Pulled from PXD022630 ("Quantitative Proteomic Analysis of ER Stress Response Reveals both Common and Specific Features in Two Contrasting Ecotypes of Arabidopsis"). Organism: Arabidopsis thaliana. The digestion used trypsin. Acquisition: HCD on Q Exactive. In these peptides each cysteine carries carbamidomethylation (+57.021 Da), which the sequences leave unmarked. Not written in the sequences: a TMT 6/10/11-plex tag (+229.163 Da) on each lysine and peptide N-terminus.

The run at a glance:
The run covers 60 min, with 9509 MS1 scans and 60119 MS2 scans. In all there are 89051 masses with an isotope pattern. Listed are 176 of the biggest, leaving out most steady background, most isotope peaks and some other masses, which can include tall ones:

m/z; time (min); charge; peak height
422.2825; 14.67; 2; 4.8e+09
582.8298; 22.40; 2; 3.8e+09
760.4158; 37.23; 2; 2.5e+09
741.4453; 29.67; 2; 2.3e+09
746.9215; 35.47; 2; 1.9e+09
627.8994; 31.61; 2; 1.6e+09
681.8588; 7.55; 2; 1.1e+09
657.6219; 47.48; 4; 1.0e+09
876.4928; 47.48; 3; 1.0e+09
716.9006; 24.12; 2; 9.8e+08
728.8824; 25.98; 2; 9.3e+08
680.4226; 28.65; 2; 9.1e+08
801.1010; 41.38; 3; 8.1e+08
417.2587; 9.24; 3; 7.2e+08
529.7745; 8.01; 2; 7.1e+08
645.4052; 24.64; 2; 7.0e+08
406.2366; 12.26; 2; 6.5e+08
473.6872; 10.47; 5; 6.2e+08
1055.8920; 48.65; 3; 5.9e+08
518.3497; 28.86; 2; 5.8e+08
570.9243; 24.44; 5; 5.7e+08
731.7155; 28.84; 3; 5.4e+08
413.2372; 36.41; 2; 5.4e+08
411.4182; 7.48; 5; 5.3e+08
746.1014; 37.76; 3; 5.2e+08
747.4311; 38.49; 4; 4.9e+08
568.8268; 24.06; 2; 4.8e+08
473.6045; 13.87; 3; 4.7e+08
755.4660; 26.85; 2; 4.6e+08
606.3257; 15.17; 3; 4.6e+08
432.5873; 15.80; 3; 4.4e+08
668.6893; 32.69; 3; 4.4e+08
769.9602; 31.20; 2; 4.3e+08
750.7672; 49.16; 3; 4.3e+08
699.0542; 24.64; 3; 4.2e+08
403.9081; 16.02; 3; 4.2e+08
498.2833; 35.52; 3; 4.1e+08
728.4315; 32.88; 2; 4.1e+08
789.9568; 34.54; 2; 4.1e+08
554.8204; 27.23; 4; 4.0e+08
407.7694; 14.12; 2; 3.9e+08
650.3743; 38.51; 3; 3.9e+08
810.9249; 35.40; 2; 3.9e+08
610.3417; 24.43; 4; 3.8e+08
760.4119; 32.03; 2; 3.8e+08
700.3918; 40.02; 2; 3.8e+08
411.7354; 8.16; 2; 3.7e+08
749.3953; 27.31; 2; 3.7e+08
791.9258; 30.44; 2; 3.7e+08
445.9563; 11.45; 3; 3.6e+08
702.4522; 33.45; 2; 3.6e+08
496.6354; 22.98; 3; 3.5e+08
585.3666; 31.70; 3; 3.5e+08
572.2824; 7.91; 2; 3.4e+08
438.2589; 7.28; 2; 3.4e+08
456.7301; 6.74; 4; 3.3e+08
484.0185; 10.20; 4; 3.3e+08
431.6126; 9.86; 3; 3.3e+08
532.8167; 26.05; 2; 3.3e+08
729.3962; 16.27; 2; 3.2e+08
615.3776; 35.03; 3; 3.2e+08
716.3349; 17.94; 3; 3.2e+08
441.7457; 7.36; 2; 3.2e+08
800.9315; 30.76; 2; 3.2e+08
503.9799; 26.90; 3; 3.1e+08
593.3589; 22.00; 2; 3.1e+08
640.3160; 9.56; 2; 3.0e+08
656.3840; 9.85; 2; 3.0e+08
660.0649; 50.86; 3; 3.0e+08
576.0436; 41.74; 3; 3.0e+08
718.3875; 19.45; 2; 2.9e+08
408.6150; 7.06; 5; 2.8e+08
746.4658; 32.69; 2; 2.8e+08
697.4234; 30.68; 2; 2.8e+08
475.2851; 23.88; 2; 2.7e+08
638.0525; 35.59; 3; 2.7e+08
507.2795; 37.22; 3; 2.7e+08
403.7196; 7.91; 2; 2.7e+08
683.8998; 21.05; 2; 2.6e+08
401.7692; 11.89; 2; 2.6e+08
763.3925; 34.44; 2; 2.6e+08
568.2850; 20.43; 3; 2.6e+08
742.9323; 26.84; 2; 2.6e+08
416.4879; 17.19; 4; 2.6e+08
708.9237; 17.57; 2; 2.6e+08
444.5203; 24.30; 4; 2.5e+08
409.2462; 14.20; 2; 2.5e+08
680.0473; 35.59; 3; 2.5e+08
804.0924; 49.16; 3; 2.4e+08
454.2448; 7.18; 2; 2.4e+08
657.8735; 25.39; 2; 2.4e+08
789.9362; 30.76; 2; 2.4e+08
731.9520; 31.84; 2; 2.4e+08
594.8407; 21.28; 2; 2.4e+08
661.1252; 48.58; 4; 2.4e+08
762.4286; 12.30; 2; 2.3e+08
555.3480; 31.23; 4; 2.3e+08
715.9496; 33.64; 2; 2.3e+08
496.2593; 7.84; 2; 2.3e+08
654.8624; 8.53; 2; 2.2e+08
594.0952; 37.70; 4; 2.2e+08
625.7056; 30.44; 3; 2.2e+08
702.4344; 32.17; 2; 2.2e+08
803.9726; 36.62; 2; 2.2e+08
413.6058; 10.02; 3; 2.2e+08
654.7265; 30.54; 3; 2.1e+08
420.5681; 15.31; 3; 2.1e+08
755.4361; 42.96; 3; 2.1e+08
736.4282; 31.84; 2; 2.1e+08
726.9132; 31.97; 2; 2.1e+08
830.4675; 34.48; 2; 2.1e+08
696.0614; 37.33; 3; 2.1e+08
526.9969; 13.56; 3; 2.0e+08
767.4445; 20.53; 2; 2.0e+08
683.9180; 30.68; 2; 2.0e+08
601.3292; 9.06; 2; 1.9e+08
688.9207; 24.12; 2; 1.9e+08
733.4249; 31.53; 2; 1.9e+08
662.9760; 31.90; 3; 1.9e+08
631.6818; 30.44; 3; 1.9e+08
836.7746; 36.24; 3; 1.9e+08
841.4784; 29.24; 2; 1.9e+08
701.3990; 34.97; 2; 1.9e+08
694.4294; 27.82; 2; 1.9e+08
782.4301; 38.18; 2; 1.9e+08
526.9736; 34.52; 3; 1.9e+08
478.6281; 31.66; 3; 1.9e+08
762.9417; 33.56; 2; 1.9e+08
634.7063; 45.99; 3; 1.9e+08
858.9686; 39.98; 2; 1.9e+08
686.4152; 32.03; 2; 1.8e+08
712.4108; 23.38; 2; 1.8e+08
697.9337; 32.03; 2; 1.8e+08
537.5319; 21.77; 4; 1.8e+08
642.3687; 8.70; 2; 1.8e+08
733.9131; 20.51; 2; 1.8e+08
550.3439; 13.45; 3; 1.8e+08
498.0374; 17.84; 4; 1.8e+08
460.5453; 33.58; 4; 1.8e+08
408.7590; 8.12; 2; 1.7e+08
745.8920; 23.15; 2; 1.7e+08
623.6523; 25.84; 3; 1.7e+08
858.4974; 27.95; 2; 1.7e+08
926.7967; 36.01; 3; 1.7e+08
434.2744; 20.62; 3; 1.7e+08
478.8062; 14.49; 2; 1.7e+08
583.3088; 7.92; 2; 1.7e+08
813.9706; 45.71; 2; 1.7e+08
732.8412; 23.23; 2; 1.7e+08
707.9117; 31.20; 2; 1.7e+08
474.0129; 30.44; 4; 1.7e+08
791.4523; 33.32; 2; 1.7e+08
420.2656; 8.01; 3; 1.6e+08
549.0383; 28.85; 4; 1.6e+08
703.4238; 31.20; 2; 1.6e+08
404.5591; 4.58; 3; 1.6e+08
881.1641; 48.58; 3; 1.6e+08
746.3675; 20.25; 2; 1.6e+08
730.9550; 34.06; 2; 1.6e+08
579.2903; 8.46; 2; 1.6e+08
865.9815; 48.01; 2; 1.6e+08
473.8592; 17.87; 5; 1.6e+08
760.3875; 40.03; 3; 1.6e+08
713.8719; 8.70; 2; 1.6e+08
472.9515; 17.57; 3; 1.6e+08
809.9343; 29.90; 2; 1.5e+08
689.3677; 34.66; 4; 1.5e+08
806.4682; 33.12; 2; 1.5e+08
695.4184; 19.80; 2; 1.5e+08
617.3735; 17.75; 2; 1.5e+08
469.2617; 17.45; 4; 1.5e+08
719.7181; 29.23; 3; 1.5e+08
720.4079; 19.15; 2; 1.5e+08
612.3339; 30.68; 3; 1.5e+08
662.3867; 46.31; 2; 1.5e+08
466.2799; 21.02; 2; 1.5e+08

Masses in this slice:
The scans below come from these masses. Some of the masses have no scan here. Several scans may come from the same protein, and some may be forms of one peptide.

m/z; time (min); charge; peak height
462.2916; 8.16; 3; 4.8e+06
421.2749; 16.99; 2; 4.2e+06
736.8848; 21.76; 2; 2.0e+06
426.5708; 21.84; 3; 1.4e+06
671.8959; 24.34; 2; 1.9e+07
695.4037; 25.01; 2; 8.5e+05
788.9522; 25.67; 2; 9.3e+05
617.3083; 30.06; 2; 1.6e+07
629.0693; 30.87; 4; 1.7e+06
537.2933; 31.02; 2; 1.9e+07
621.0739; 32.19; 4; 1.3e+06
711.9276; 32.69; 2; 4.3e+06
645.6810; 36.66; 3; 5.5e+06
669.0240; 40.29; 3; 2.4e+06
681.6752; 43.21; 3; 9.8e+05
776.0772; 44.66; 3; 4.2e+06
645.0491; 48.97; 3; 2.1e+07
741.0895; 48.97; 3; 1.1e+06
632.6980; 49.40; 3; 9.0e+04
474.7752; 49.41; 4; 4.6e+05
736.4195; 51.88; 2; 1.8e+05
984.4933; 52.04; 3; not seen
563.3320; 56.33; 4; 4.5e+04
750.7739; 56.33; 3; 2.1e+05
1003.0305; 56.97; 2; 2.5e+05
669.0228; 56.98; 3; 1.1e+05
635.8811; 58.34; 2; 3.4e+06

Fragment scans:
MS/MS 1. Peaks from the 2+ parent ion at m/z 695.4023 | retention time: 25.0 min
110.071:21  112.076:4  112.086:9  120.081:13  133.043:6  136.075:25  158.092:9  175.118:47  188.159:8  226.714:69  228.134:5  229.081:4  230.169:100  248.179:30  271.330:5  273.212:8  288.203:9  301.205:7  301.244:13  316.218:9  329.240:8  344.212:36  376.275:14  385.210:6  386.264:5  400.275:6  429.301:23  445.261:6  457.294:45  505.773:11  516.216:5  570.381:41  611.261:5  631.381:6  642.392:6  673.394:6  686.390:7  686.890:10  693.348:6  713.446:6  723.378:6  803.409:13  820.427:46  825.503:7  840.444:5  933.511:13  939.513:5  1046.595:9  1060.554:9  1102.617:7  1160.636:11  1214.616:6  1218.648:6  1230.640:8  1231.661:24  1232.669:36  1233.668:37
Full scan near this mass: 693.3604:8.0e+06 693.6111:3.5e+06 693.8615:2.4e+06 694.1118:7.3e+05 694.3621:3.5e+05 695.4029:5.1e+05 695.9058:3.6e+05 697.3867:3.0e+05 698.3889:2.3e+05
Peak assignments: 112.086 = R-NH3 immonium, 136.075 = Y immonium, 158.092 = y1-NH3, 175.118 = y1, 228.134 = int. NI, 230.169 = tag ion, 288.203 = y2, 316.218 = a1, 344.212 = b1, 429.301 = a2, 457.294 = b2, 570.381 = b3, 686.390 = prec-H2O++, 686.890 = prec-NH3++, 723.378 = y6, 803.409 = y7-NH3, 820.427 = y7, 825.503 = b6, 933.511 = y8, 1046.595 = y9, 1102.617 = b8
Shortlist:
* NIIPGTYNIR 99%
From: hypothetical protein (AT9943_LOCUS14298, A0A7G2EWY5)

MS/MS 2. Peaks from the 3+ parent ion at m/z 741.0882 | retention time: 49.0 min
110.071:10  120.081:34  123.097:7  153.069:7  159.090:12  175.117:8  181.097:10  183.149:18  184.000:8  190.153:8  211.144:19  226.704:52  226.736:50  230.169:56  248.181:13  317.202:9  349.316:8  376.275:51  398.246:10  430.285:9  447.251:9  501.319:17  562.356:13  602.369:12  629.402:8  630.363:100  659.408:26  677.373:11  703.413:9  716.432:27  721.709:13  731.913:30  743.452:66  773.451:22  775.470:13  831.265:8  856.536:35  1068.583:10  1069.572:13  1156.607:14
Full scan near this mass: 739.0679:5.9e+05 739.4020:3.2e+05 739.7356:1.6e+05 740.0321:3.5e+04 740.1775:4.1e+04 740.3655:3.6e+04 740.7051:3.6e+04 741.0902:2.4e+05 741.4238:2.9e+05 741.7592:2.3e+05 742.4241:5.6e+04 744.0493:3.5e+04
Peak assignments: none made
Shortlist: unidentified

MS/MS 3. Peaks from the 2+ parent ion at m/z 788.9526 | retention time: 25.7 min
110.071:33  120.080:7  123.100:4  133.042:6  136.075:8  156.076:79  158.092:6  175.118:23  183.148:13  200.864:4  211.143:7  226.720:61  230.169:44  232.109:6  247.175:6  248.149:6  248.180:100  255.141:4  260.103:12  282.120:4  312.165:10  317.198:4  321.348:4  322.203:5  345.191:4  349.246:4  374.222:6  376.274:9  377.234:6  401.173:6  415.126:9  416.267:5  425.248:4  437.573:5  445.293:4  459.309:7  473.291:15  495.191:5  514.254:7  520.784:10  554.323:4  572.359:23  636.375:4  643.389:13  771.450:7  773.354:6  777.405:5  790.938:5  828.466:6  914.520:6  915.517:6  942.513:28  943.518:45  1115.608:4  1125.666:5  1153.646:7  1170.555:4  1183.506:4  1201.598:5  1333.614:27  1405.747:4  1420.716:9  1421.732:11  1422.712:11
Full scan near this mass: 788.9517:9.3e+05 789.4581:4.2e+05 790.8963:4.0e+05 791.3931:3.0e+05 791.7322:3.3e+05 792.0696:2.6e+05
Peak assignments: 110.071 = H immonium, 156.076 = y1, 230.169 = tag ion, 255.141 = y2, 312.165 = y3, 374.222 = b2, 425.248 = y4, 445.293 = a3, 473.291 = b3, 572.359 = b4, 643.389 = b5, 771.450 = b6, 828.466 = b7, 914.520 = a8, 915.517 = a8 isotope, 942.513 = b8
Shortlist:
* GSVVAQGNPILGVH 99%
From: hypothetical protein (AT9943_LOCUS14298, A0A7G2EWY5)

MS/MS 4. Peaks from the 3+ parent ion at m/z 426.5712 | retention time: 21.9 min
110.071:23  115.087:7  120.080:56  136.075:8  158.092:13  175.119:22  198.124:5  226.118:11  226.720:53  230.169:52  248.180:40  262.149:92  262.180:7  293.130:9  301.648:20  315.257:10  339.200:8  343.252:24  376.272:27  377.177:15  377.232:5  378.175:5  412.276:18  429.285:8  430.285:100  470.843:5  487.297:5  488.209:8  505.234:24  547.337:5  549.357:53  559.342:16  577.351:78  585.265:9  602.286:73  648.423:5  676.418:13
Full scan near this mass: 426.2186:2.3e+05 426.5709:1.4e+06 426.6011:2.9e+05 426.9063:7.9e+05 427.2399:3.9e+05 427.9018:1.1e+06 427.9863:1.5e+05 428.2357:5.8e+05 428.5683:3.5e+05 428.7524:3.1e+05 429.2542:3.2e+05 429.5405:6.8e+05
Peak assignments: 120.080 = F immonium, 158.092 = y1-NH3, 175.119 = y1, 198.124 = int. PQ-CO, 226.118 = int. PQ, 230.169 = tag ion, 262.149 = y2, 293.130 = y5-NH3++, 301.648 = y5++, 315.257 = a1, 343.252 = b1, 377.177 = y3, 378.175 = y3 isotope, 412.276 = b2-H2O, 430.285 = b2, 488.209 = y4-NH3, 505.234 = y4, 549.357 = a3, 559.342 = b3-H2O, 577.351 = b3, 585.265 = y5-NH3, 602.286 = y5, 648.423 = a4, 676.418 = b4
Shortlist:
* ISFVPQDSR 99%
From: hypothetical protein (AT9943_LOCUS14298, A0A7G2EWY5)

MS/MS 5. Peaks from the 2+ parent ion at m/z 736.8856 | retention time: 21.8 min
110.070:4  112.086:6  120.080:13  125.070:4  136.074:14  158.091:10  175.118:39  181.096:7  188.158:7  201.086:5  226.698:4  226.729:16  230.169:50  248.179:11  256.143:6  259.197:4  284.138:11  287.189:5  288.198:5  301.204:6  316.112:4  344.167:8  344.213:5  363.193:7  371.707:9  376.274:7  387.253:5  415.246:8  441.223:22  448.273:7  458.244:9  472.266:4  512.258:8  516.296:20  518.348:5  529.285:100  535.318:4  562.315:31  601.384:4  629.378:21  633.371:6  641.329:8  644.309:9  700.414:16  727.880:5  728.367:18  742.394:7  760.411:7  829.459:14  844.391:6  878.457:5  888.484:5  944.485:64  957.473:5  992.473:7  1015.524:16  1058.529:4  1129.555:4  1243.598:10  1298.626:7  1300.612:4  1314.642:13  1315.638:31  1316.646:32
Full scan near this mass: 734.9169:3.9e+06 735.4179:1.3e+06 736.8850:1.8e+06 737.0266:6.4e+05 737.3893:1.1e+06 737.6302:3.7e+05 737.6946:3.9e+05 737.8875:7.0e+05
Peak assignments: 112.086 = R-NH3 immonium, 158.091 = y1-NH3, 175.118 = y1, 201.086 = int. AE, 230.169 = tag ion, 256.143 = int. PW-CO, 259.197 = a1, 284.138 = int. PW, 287.189 = b1, 316.112 = int. AED, 344.167 = y2-NH3, 344.213 = b2, 387.253 = a3, 415.246 = b3, 441.223 = y3-NH3, 458.244 = y3, 512.258 = y4-NH3, 516.296 = b4, 529.285 = y4, 601.384 = a5, 629.378 = b5, 644.309 = y5, 700.414 = b6, 727.880 = prec-H2O++, 728.367 = prec-NH3++, 829.459 = b7, 844.391 = y7, 944.485 = b8, 957.473 = y8, 1015.524 = b9, 1058.529 = y9, 1129.555 = y10
Shortlist:
* GGATLAEDAPWR 99%
From: hypothetical protein (At2g36835, A0A178VTC0)

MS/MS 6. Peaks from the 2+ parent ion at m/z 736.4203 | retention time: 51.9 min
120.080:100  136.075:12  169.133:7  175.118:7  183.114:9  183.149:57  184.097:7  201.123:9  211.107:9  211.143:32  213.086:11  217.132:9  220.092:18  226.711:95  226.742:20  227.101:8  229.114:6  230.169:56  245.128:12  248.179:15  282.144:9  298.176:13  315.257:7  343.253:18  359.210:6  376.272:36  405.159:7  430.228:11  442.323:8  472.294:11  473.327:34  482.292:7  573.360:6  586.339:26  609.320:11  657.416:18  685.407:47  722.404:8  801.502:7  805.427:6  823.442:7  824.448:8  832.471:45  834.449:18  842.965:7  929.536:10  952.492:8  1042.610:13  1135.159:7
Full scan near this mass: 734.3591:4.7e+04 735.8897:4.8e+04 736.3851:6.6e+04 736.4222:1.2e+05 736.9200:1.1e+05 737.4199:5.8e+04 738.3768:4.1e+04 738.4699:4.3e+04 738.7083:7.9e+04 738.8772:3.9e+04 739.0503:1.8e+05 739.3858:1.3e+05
Peak assignments: 120.080 = F immonium, 220.092 = y2, 230.169 = tag ion, 298.176 = int. PLS, 315.257 = a1, 343.253 = b1, 430.228 = y4, 472.294 = b2, 586.339 = b3, 657.416 = a4, 685.407 = b4, 832.471 = b5, 1042.610 = b7
Shortlist:
* IENVFPLPLSN 99%
From: hypothetical protein (AT9943_LOCUS14298, A0A7G2EWY5)

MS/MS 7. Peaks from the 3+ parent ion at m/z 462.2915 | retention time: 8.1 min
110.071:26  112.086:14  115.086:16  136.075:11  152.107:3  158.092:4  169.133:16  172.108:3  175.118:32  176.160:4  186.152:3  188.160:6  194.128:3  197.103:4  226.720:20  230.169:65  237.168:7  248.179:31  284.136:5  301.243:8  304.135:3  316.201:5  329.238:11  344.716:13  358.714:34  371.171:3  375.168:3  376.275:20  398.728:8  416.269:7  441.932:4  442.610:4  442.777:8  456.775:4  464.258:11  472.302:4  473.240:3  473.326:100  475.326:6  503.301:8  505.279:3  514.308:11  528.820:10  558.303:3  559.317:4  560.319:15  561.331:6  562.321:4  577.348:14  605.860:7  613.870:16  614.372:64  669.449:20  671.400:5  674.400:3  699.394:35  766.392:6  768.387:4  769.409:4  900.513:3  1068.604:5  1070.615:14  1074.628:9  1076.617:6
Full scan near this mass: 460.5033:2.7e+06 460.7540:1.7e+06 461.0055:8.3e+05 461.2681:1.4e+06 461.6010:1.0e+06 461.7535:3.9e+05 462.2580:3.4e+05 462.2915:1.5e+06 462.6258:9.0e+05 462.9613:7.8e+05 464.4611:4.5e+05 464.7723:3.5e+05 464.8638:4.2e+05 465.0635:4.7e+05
Peak assignments: 112.086 = R-NH3 immonium, 230.169 = tag ion, 237.168 = y2++, 301.243 = a1, 329.238 = b1, 358.714 = b5++, 376.275 = y1, 398.728 = b6-NH3++, 416.269 = b2, 456.775 = b7++, 473.326 = y2, 503.301 = b3, 528.820 = y8++, 560.319 = b4, 561.331 = b4 isotope, 669.449 = y4, 699.394 = b5-NH3
Shortlist:
* VSSGRPVPK 99%
From: hypothetical protein (At2g36835, A0A178VTC0)

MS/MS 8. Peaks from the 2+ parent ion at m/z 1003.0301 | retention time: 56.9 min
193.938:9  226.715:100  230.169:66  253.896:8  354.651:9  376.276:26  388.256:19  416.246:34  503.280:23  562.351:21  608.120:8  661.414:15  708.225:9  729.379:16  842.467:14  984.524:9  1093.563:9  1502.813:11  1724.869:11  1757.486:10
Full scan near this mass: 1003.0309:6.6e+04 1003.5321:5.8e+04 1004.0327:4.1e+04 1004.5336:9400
Peak assignments: 230.169 = tag ion, 376.276 = y1, 388.256 = a1, 416.246 = b1, 503.280 = b2, 562.351 = y2, 661.414 = y3, 729.379 = b4, 842.467 = b5, 984.524 = b7, 1502.813 = y11
Shortlist:
* WSPELAAACEVWK 99%
From: Ribulose bisphosphate carboxylase large chain (rbcL, O03042)

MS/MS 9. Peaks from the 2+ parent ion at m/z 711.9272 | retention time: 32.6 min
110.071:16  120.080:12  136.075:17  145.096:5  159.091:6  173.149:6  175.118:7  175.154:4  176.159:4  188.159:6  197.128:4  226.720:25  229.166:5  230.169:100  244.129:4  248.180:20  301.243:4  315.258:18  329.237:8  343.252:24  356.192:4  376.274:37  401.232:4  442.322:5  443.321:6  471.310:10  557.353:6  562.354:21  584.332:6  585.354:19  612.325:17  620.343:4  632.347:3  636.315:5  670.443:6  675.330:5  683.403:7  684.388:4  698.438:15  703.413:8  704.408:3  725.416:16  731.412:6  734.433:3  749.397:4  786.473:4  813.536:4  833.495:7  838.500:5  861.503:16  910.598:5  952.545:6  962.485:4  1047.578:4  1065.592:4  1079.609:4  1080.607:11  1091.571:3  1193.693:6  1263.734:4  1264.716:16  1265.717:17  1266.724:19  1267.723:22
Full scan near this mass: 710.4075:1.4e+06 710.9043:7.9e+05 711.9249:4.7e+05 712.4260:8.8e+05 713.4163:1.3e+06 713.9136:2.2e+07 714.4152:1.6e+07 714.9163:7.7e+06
Peak assignments: 136.075 = Y immonium, 159.091 = W immonium, 230.169 = tag ion, 315.258 = a1, 343.252 = b1, 356.192 = int. QNL, 376.274 = y1, 443.321 = a2, 471.310 = b2, 557.353 = a3, 562.354 = y2, 585.354 = b3, 670.443 = a4, 698.438 = b4, 703.413 = prec-NH3++, 725.416 = y3, 833.495 = a5, 838.500 = y4, 861.503 = b5, 952.545 = y5, 1047.578 = b6, 1080.607 = y6
Shortlist:
* LQNLYWK 99%
From: Expp1 protein (At3g44150, Q8VZ18)

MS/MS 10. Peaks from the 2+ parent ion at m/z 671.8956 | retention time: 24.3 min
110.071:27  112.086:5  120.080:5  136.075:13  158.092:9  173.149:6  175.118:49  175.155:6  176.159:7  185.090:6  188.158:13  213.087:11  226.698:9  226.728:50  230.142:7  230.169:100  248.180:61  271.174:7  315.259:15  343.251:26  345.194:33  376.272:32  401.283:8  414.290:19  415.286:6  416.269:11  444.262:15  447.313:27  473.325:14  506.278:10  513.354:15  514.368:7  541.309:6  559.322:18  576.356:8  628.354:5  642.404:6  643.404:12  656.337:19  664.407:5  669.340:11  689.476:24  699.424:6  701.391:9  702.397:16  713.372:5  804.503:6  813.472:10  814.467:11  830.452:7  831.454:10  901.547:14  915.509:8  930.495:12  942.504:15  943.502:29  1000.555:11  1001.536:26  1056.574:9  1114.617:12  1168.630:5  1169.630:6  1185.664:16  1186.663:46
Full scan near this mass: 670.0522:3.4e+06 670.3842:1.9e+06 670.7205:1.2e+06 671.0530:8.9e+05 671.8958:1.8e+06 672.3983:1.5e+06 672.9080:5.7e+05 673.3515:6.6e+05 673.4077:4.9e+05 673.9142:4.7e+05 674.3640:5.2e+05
Peak assignments: 112.086 = R-NH3 immonium, 158.092 = y1-NH3, 175.118 = y1, 230.169 = tag ion, 271.174 = y2-NH3, 315.259 = a1, 343.251 = b1, 401.283 = y3, 414.290 = b2, 415.286 = b2 isotope, 513.354 = b3, 642.404 = b4, 699.424 = b5, 701.391 = y6, 813.472 = b6, 830.452 = y7, 942.504 = b7, 1000.555 = y9
Shortlist:
* LAVEGNEIIR 99%
From: Ribulose bisphosphate carboxylase large chain (rbcL, O03042)

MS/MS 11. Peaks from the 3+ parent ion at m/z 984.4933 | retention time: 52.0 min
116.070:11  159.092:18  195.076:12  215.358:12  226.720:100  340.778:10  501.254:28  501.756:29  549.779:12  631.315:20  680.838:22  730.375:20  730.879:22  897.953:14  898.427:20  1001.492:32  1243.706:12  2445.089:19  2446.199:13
Peak assignments: 116.070 = y1, 159.092 = W immonium, 501.254 = b7++, 501.756 = b7++ isotope, 549.779 = b8++, 631.315 = b9++, 680.838 = b10++, 730.375 = b11++, 730.879 = b11++ isotope, 897.953 = b14++, 1001.492 = b7
Shortlist:
* RPASNMDPYVVTSM[+15.9949]IAETTLLWNP 90%
From: Glutamine synthetase cytosolic isozyme 1-2 (GLN1-2, Q8LCE1)

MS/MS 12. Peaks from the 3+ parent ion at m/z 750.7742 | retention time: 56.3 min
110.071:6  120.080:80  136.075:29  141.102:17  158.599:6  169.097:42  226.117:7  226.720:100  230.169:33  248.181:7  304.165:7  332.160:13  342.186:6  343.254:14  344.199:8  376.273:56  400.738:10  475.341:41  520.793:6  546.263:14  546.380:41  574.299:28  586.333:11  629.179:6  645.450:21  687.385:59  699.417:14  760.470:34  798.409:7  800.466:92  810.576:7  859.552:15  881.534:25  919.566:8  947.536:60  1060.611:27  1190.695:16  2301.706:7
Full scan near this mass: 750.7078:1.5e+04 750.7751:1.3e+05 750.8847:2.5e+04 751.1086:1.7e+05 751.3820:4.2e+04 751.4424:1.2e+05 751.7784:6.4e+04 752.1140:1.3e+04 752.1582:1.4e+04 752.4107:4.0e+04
Peak assignments: 120.080 = F immonium, 136.075 = Y immonium, 141.102 = int. PA-CO, 169.097 = int. PA, 230.169 = tag ion, 332.160 = int. PAY, 376.273 = y1, 475.341 = y2, 546.380 = y3, 574.299 = b4, 645.450 = y4, 687.385 = b5, 760.470 = y5, 800.466 = b6, 859.552 = y6, 947.536 = b7, 1060.611 = b8, 1190.695 = y9
Shortlist:
* GASELLFLPAYVDVAVK 99%
From: hypothetical protein (AT9943_LOCUS14298, A0A7G2EWY5)

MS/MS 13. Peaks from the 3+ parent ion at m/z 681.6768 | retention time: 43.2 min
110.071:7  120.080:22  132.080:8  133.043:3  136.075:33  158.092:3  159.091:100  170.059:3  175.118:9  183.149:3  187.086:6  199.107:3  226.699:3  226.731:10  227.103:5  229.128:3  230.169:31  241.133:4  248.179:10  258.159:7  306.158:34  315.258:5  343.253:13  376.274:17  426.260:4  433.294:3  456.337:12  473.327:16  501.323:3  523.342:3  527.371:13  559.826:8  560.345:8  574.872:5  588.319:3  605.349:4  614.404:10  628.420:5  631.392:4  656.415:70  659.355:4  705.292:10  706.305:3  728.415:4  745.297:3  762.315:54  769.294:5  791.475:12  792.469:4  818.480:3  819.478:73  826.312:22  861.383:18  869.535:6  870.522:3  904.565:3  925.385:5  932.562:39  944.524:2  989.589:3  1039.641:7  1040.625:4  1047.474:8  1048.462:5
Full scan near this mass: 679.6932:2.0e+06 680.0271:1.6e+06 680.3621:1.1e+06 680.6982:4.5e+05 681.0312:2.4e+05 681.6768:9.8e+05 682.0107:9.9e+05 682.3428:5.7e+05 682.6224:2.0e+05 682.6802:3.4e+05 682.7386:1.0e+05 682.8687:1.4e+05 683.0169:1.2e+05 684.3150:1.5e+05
Peak assignments: 136.075 = Y immonium, 158.092 = y1-NH3, 159.091 = W immonium, 175.118 = y1, 230.169 = tag ion, 306.158 = y2, 315.258 = a1, 343.253 = b1, 456.337 = b2, 527.371 = b3, 628.420 = a4, 656.415 = b4, 705.292 = y7-CH4SO, 706.305 = y7-CH4SO isotope, 762.315 = y8-CH4SO, 769.294 = y7, 791.475 = a5, 792.469 = a5 isotope, 819.478 = b5, 826.312 = y8, 861.383 = y9-CH4SO, 904.565 = a6, 925.385 = y9, 932.562 = b6, 1047.474 = y10-CH4SO, 1048.462 = y10-CH4SO isotope
Shortlist:
* IIAEYIWVGGSGM[+15.9949]DMR 98%
From: Glutamine synthetase cytosolic isozyme 1-2 (GLN1-2, Q8LCE1) (or a close relative)
Apparently also in the isolation window: ALSLPTGLGIVCASPK, charge 3, m/z 681.40; its peaks: 376.274 = y1, 473.327 = y2, 501.323 = b3, 614.404 = b4, 631.392 = y4, 869.535 = b7, 1039.641 = b9

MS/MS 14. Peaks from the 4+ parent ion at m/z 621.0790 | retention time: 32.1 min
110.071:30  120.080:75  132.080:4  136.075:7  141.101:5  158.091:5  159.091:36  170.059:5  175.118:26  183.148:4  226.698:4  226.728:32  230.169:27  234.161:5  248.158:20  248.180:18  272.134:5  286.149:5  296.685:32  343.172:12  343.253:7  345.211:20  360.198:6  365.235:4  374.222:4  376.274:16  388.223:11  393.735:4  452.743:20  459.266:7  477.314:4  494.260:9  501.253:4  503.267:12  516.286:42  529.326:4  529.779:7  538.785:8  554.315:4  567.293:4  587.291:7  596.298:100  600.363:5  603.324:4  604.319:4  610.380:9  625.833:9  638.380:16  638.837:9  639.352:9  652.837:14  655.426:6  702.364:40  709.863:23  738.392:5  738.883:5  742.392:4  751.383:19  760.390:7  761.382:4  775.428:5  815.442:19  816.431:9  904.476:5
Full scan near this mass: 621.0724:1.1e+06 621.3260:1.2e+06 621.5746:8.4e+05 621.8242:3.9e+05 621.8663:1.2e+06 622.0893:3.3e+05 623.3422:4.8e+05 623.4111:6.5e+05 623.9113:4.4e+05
Peak assignments: 110.071 = H immonium, 120.080 = F immonium, 158.091 = y1-NH3, 159.091 = W immonium, 175.118 = y1, 230.169 = tag ion, 272.134 = y2-NH3, 343.172 = y3-NH3, 343.253 = b1, 360.198 = y3, 388.223 = b5++, 452.743 = b6++, 459.266 = y4, 494.260 = b7-H2O++, 503.267 = b7++, 516.286 = y5, 529.779 = b8-H2O++, 538.785 = b8++, 587.291 = b9-H2O++, 596.298 = b9++, 610.380 = a4, 638.380 = b4, 652.837 = b10++, 702.364 = y6, 709.863 = b11++, 738.883 = y13++, 751.383 = b12-H2O++, 760.390 = b12++, 815.442 = y7, 904.476 = b6
Shortlist:
* LTGHHETADINTFLWGVANR 90%
From: Glutamine synthetase cytosolic isozyme 1-2 (GLN1-2, Q8LCE1) (or a close relative)

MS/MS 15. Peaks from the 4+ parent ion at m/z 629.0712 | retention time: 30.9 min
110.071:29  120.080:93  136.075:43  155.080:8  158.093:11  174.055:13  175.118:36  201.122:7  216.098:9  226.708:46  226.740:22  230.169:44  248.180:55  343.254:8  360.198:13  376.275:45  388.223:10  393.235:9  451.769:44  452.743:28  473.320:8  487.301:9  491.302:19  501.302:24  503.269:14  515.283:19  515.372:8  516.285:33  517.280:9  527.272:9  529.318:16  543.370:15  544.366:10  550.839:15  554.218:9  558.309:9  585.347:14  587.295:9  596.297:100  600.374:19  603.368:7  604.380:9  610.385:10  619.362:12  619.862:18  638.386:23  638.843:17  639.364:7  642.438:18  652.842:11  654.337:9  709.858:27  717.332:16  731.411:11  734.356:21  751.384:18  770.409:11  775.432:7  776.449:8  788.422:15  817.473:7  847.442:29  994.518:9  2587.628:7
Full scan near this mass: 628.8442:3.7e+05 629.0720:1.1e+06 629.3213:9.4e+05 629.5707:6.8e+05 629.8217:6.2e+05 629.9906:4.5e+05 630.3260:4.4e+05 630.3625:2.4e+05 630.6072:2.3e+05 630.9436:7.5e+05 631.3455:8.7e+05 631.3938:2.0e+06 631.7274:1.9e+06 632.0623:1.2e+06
Relative to scan 14, this peptide measures about 31.97 Da heavier. Recurring here: scan 14's b6++, b7++, b9++, b10++, b11++, y1, y3 and y5.
Peak assignments: 110.071 = H immonium, 120.080 = F immonium, 158.093 = y1-NH3, 175.118 = y1, 216.098 = int. NT, 230.169 = tag ion, 343.254 = b1, 360.198 = y3, 388.223 = b5++, 452.743 = b6++, 473.320 = a3, 503.269 = b7++, 516.285 = y5, 517.280 = y5 isotope, 587.295 = b9-H2O++, 596.297 = b9++, 610.385 = a4, 638.386 = b4, 652.842 = b10++, 709.858 = b11++, 717.332 = y6-NH3, 734.356 = y6, 751.384 = b12-H2O++, 775.432 = b5, 847.442 = y7, 994.518 = y8
Shortlist:
* LTGHHETADINTFLW[+31.9898]GVANR 90%
From: Glutamine synthetase cytosolic isozyme 1-2 (GLN1-2, Q8LCE1) (or a close relative)

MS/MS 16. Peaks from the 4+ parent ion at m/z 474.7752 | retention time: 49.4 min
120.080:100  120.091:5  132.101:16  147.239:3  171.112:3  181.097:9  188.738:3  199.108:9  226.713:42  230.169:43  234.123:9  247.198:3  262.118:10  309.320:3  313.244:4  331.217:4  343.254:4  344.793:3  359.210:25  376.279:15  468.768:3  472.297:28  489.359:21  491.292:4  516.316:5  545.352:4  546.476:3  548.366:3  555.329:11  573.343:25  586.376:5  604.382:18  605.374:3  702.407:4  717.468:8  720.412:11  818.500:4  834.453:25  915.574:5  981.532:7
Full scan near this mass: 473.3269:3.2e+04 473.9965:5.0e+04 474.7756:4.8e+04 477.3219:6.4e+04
Peak assignments: 120.080 = F immonium, 132.101 = y1, 171.112 = int. PT-CO, 181.097 = int. PT-H2O, 199.108 = int. PT, 230.169 = tag ion, 234.123 = int. FN-CO, 262.118 = int. FN, 331.217 = a1, 359.210 = b1, 472.297 = b2, 489.359 = y2, 545.352 = a3, 555.329 = b3-H2O, 573.343 = b3, 586.376 = y3-H2O, 604.382 = y3, 702.407 = b4-H2O, 717.468 = y4, 720.412 = b4, 834.453 = b5, 915.574 = y6, 981.532 = b6
Shortlist:
* EITFNFPTIDKL 99%
From: Ribulose bisphosphate carboxylase large chain (rbcL, O03042)

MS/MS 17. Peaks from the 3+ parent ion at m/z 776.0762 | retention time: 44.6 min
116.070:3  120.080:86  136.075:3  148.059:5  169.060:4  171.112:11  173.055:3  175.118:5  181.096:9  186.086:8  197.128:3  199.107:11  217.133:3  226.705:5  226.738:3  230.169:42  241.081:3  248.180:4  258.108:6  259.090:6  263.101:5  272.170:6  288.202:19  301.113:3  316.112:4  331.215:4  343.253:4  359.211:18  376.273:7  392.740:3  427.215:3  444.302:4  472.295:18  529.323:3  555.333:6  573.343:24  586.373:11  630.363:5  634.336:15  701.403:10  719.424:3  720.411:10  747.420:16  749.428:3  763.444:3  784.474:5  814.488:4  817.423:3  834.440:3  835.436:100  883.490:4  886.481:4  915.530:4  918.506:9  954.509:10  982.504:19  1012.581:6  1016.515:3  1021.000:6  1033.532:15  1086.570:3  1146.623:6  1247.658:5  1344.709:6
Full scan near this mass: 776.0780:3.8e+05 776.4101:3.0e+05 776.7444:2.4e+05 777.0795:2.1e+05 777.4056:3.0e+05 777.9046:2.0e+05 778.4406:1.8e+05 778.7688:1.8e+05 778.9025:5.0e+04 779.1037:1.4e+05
Compared with scan 16, this peptide measures about 430.14 Da heavier. The peaks in common include scan 16's b1, b2, b3 and b4.
Peak assignments: 120.080 = F immonium, 148.059 = y1, 171.112 = int. PT-CO, 173.055 = int. DG, 181.096 = int. PT-H2O, 186.086 = int. GQ, 199.107 = int. PT, 230.169 = tag ion, 258.108 = y2-H2O, 259.090 = y2-NH3, 263.101 = int. FN[+0.9840], 301.113 = int. DGQ, 316.112 = y3-NH3, 331.215 = a1, 359.211 = b1, 427.215 = int. PTID, 444.302 = a2, 472.295 = b2, 555.333 = b3-H2O, 573.343 = b3, 586.373 = int. IDK, 701.403 = int. DKLD, 720.411 = b4, 784.474 = int. PTIDK, 817.423 = b5-H2O, 835.436 = b5, 883.490 = b11++, 918.506 = y6, 954.509 = a6, 982.504 = b6, 1016.515 = y7-NH3, 1033.532 = y7, 1146.623 = y8, 1247.658 = y9, 1344.709 = y10
Shortlist:
* EITFN[+0.9840]FPTIDKLDGQE 99%
From: Ribulose bisphosphate carboxylase large chain (rbcL, O03042)

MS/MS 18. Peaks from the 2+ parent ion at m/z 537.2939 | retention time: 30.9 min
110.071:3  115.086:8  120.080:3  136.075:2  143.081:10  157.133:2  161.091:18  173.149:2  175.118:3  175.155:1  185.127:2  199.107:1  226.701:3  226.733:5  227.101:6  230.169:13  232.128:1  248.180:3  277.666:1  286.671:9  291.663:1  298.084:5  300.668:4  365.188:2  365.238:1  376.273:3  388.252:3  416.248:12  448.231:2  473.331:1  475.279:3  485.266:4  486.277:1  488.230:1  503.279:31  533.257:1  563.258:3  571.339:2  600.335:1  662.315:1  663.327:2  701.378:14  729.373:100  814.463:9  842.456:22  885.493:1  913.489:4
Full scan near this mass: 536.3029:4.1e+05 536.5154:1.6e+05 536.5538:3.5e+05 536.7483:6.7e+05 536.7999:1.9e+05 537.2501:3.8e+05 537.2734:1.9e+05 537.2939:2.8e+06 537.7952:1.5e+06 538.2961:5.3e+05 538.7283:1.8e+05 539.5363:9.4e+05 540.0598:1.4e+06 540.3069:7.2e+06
Against scan 8, the neutral mass is about 931.47 Da lighter. The peaks in common include scan 8's b1, b2, b4 and b5.
Peak assignments: 143.081 = y2-H2O, 157.133 = int. LA-CO, 161.091 = y2, 185.127 = int. LA, 199.107 = int. PE-CO, 227.101 = int. PE, 230.169 = tag ion, 232.128 = y3, 388.252 = a1, 416.248 = b1, 475.279 = a2, 485.266 = b2-H2O, 486.277 = b2-H2O isotope, 503.279 = b2, 600.335 = b3, 701.378 = a4, 729.373 = b4, 814.463 = a5, 842.456 = b5, 885.493 = a6, 913.489 = b6
Shortlist:
* WSPELAAA 99%
From: Ribulose bisphosphate carboxylase large chain (rbcL, O03042)

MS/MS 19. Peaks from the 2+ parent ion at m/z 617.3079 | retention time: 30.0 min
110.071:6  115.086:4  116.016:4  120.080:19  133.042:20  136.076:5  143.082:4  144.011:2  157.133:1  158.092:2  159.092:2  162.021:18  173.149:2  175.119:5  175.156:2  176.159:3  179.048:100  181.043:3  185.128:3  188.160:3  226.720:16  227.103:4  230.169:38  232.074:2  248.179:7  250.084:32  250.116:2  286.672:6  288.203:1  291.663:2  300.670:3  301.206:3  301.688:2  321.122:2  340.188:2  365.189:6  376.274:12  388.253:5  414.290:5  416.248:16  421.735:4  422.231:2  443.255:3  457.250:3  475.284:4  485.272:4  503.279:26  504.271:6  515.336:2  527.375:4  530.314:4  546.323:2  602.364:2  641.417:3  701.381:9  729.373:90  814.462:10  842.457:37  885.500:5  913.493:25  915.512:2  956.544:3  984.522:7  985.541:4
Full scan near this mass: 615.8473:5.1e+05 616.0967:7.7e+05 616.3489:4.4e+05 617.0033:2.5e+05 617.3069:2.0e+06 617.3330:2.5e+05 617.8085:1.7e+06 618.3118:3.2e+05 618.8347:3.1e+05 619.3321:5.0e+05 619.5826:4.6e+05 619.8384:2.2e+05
Compared with scan 18, the neutral mass is about 160.03 Da heavier. The peaks in common include scan 18's b1, b2, b4, b5 and b6. Moved by the same mass: scan 18's y2 to 321.122 (y3 here).
Peak assignments: 115.086 = int. AA-CO, 133.042 = C(cam) immonium, 143.082 = int. AA, 157.133 = int. LA-CO, 159.092 = W immonium, 179.048 = y1, 185.128 = int. LA, 227.103 = int. PE, 230.169 = tag ion, 232.074 = y2-H2O, 250.084 = y2, 321.122 = y3, 340.188 = int. PEL, 388.253 = a1, 416.248 = b1, 475.284 = a2, 485.272 = b2-H2O, 503.279 = b2, 701.381 = a4, 729.373 = b4, 814.462 = a5, 842.457 = b5, 885.500 = a6, 913.493 = b6, 956.544 = a7, 984.522 = b7, 985.541 = b7 isotope
Shortlist:
* WSPELAAAC 99%
From: Ribulose bisphosphate carboxylase large chain (rbcL, O03042)

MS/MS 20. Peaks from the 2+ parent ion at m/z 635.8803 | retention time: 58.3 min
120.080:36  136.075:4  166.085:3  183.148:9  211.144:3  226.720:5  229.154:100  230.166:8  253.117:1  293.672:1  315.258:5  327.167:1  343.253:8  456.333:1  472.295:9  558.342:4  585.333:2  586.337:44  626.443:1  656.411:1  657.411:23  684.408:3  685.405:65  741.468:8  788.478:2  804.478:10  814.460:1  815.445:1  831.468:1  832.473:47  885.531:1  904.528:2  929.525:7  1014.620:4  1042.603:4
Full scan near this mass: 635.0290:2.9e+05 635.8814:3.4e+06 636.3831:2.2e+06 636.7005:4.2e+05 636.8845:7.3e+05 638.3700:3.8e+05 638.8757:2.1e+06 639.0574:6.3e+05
Relative to scan 6, this peptide measures about 201.08 Da lighter. The peaks in common include scan 6's b1, b2, b3, b4, b5 and b7. Moved by the same mass: that scan's y4 to 229.154 (y2 here).
Peak assignments: 120.080 = F immonium, 211.144 = y2-H2O, 229.154 = y2, 230.166 = tag ion, 315.258 = a1, 343.253 = b1, 472.295 = b2, 558.342 = a3, 586.337 = b3, 657.411 = a4, 685.405 = b4, 804.478 = a5, 814.460 = b5-H2O, 815.445 = b5-NH3, 832.473 = b5, 929.525 = b6, 1014.620 = a7, 1042.603 = b7
Shortlist:
* IENVFPLPL 99%
From: hypothetical protein (AT9943_LOCUS14298, A0A7G2EWY5)

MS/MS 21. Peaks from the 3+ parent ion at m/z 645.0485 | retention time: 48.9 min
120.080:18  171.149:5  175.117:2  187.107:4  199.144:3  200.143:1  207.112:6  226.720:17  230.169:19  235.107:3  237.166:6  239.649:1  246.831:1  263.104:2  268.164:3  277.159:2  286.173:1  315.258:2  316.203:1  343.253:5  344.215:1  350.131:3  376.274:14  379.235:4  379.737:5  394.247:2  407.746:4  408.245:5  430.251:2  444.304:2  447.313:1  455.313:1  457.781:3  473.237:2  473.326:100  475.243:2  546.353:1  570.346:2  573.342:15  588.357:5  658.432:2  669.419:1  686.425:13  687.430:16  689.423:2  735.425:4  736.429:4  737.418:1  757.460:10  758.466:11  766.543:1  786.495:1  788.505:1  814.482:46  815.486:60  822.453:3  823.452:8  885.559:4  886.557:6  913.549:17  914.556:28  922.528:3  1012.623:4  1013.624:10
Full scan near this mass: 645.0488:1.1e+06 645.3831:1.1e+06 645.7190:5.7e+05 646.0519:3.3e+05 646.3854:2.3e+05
Peak assignments: 120.080 = F immonium, 171.149 = int. VV-CO, 187.107 = int. VS, 199.144 = int. VV, 207.112 = int. SF-CO, 230.169 = tag ion, 235.107 = int. SF, 237.166 = y2++, 263.104 = int. FD, 268.164 = int. VVS-H2O, 286.173 = int. VVS, 315.258 = a1, 343.253 = b1, 350.131 = int. SFD, 376.274 = y1, 444.304 = b2, 455.313 = y2-H2O, 473.326 = y2, 570.346 = y3-H2O, 573.342 = b3, 588.357 = y3, 658.432 = a4, 686.425 = b4, 735.425 = y4, 736.429 = y12-H2O++, 757.460 = b5, 786.495 = a6, 814.482 = b6, 822.453 = y5, 885.559 = a7, 913.549 = b7, 1012.623 = b8
Shortlist:
* ITEIAGVVVSFDPK 99%
From: Glutamine synthetase cytosolic isozyme 1-2 (GLN1-2, Q8LCE1) (or a close relative)

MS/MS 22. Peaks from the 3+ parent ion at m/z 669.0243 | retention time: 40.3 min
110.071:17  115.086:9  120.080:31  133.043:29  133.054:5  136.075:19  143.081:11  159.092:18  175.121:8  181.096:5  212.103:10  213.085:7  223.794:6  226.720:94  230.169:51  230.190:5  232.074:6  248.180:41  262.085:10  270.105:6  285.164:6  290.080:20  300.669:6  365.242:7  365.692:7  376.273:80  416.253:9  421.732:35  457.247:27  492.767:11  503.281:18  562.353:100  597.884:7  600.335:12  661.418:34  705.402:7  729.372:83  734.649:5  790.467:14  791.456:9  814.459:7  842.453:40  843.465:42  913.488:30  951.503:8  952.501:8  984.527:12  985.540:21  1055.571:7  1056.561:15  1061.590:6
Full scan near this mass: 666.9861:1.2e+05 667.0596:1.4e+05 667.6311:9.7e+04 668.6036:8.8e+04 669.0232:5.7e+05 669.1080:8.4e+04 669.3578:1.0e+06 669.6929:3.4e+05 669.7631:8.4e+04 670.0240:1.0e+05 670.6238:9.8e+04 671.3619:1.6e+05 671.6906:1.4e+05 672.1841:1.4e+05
Same neutral mass as scan 8, at another charge, but 17 min earlier. Recurring here: that scan's b1, b2, b4, b5, b7, y1, y2 and y3.
Peak assignments: 115.086 = int. AA-CO, 133.043 = C(cam) immonium, 143.081 = int. AA, 159.092 = W immonium, 230.169 = tag ion, 232.074 = int. AC, 262.085 = int. CE-CO, 290.080 = int. CE, 376.273 = y1, 416.253 = b1, 503.281 = b2, 562.353 = y2, 600.335 = b3, 661.418 = y3, 729.372 = b4, 790.467 = y4, 814.459 = a5, 842.453 = b5, 843.465 = b5 isotope, 913.488 = b6, 984.527 = b7, 1055.571 = b8
Shortlist:
* WSPELAAACEVWK 99%
From: Ribulose bisphosphate carboxylase large chain (rbcL, O03042)

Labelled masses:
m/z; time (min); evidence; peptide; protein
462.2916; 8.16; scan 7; VSSGRPVPK; hypothetical protein (A0A178VTC0)
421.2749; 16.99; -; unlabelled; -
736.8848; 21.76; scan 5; GGATLAEDAPWR; hypothetical protein (A0A178VTC0)
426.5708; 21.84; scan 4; ISFVPQDSR; hypothetical protein (A0A7G2EWY5)
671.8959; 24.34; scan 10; LAVEGNEIIR; rbcL
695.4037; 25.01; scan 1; NIIPGTYNIR; hypothetical protein (A0A7G2EWY5)
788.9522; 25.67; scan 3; GSVVAQGNPILGVH; hypothetical protein (A0A7G2EWY5)
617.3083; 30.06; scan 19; WSPELAAAC; rbcL
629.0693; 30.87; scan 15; LTGHHETADINTFLW[+31.9898]GVANR; GLN1-2 (or a close relative)
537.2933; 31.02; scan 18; WSPELAAA; rbcL
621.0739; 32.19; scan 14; LTGHHETADINTFLWGVANR; GLN1-2 (or a close relative)
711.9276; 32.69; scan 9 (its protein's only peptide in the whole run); LQNLYWK; Expp1 protein (Q8VZ18) (rests on one peptide)
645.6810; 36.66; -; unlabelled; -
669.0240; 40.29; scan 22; WSPELAAACEVWK; rbcL
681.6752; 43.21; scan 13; IIAEYIWVGGSGM[+15.9949]DMR; GLN1-2 (or a close relative)
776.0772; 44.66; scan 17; EITFN[+0.9840]FPTIDKLDGQE; rbcL
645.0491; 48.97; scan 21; ITEIAGVVVSFDPK; GLN1-2 (or a close relative)
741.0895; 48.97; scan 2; unlabelled; -
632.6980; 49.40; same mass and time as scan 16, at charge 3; EITFNFPTIDKL; rbcL
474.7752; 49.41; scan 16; EITFNFPTIDKL; rbcL
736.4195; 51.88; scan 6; IENVFPLPLSN; hypothetical protein (A0A7G2EWY5)
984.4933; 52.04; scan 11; RPASNMDPYVVTSM[+15.9949]IAETTLLWNP; GLN1-2
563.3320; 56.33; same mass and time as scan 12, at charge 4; GASELLFLPAYVDVAVK; hypothetical protein (A0A7G2EWY5)
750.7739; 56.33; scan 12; GASELLFLPAYVDVAVK; hypothetical protein (A0A7G2EWY5)
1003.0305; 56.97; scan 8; WSPELAAACEVWK; rbcL
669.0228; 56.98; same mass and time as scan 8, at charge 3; WSPELAAACEVWK; rbcL
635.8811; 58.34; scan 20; IENVFPLPL; hypothetical protein (A0A7G2EWY5)

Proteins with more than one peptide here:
- Scans 1, 3, 4, 6, 12 and 20: 6 peptides of hypothetical protein (AT9943_LOCUS14298, A0A7G2EWY5). These scans cover residues 217-226, 264-277, 503-519, 762-770 and 1103-1113 of its 1230 residues.
- Scans 5 and 7: 2 peptides of hypothetical protein (At2g36835, A0A178VTC0). These scans cover residues 5-25 of its 124 residues.
- Scans 8, 10, 16, 17, 18, 19 and 22: 6 peptides of Ribulose bisphosphate carboxylase large chain (rbcL, O03042). These scans cover residues 437-446 and 451-479 of its 479 residues.
- Scans 11, 13, 14, 15 and 21: 4 peptides of Glutamine synthetase cytosolic isozyme 1-2 (GLN1-2, Q8LCE1). These scans cover residues 19-34, 224-237, 292-311 and 333-356 of its 356 residues. 3 of the peptides could also come from a close relative.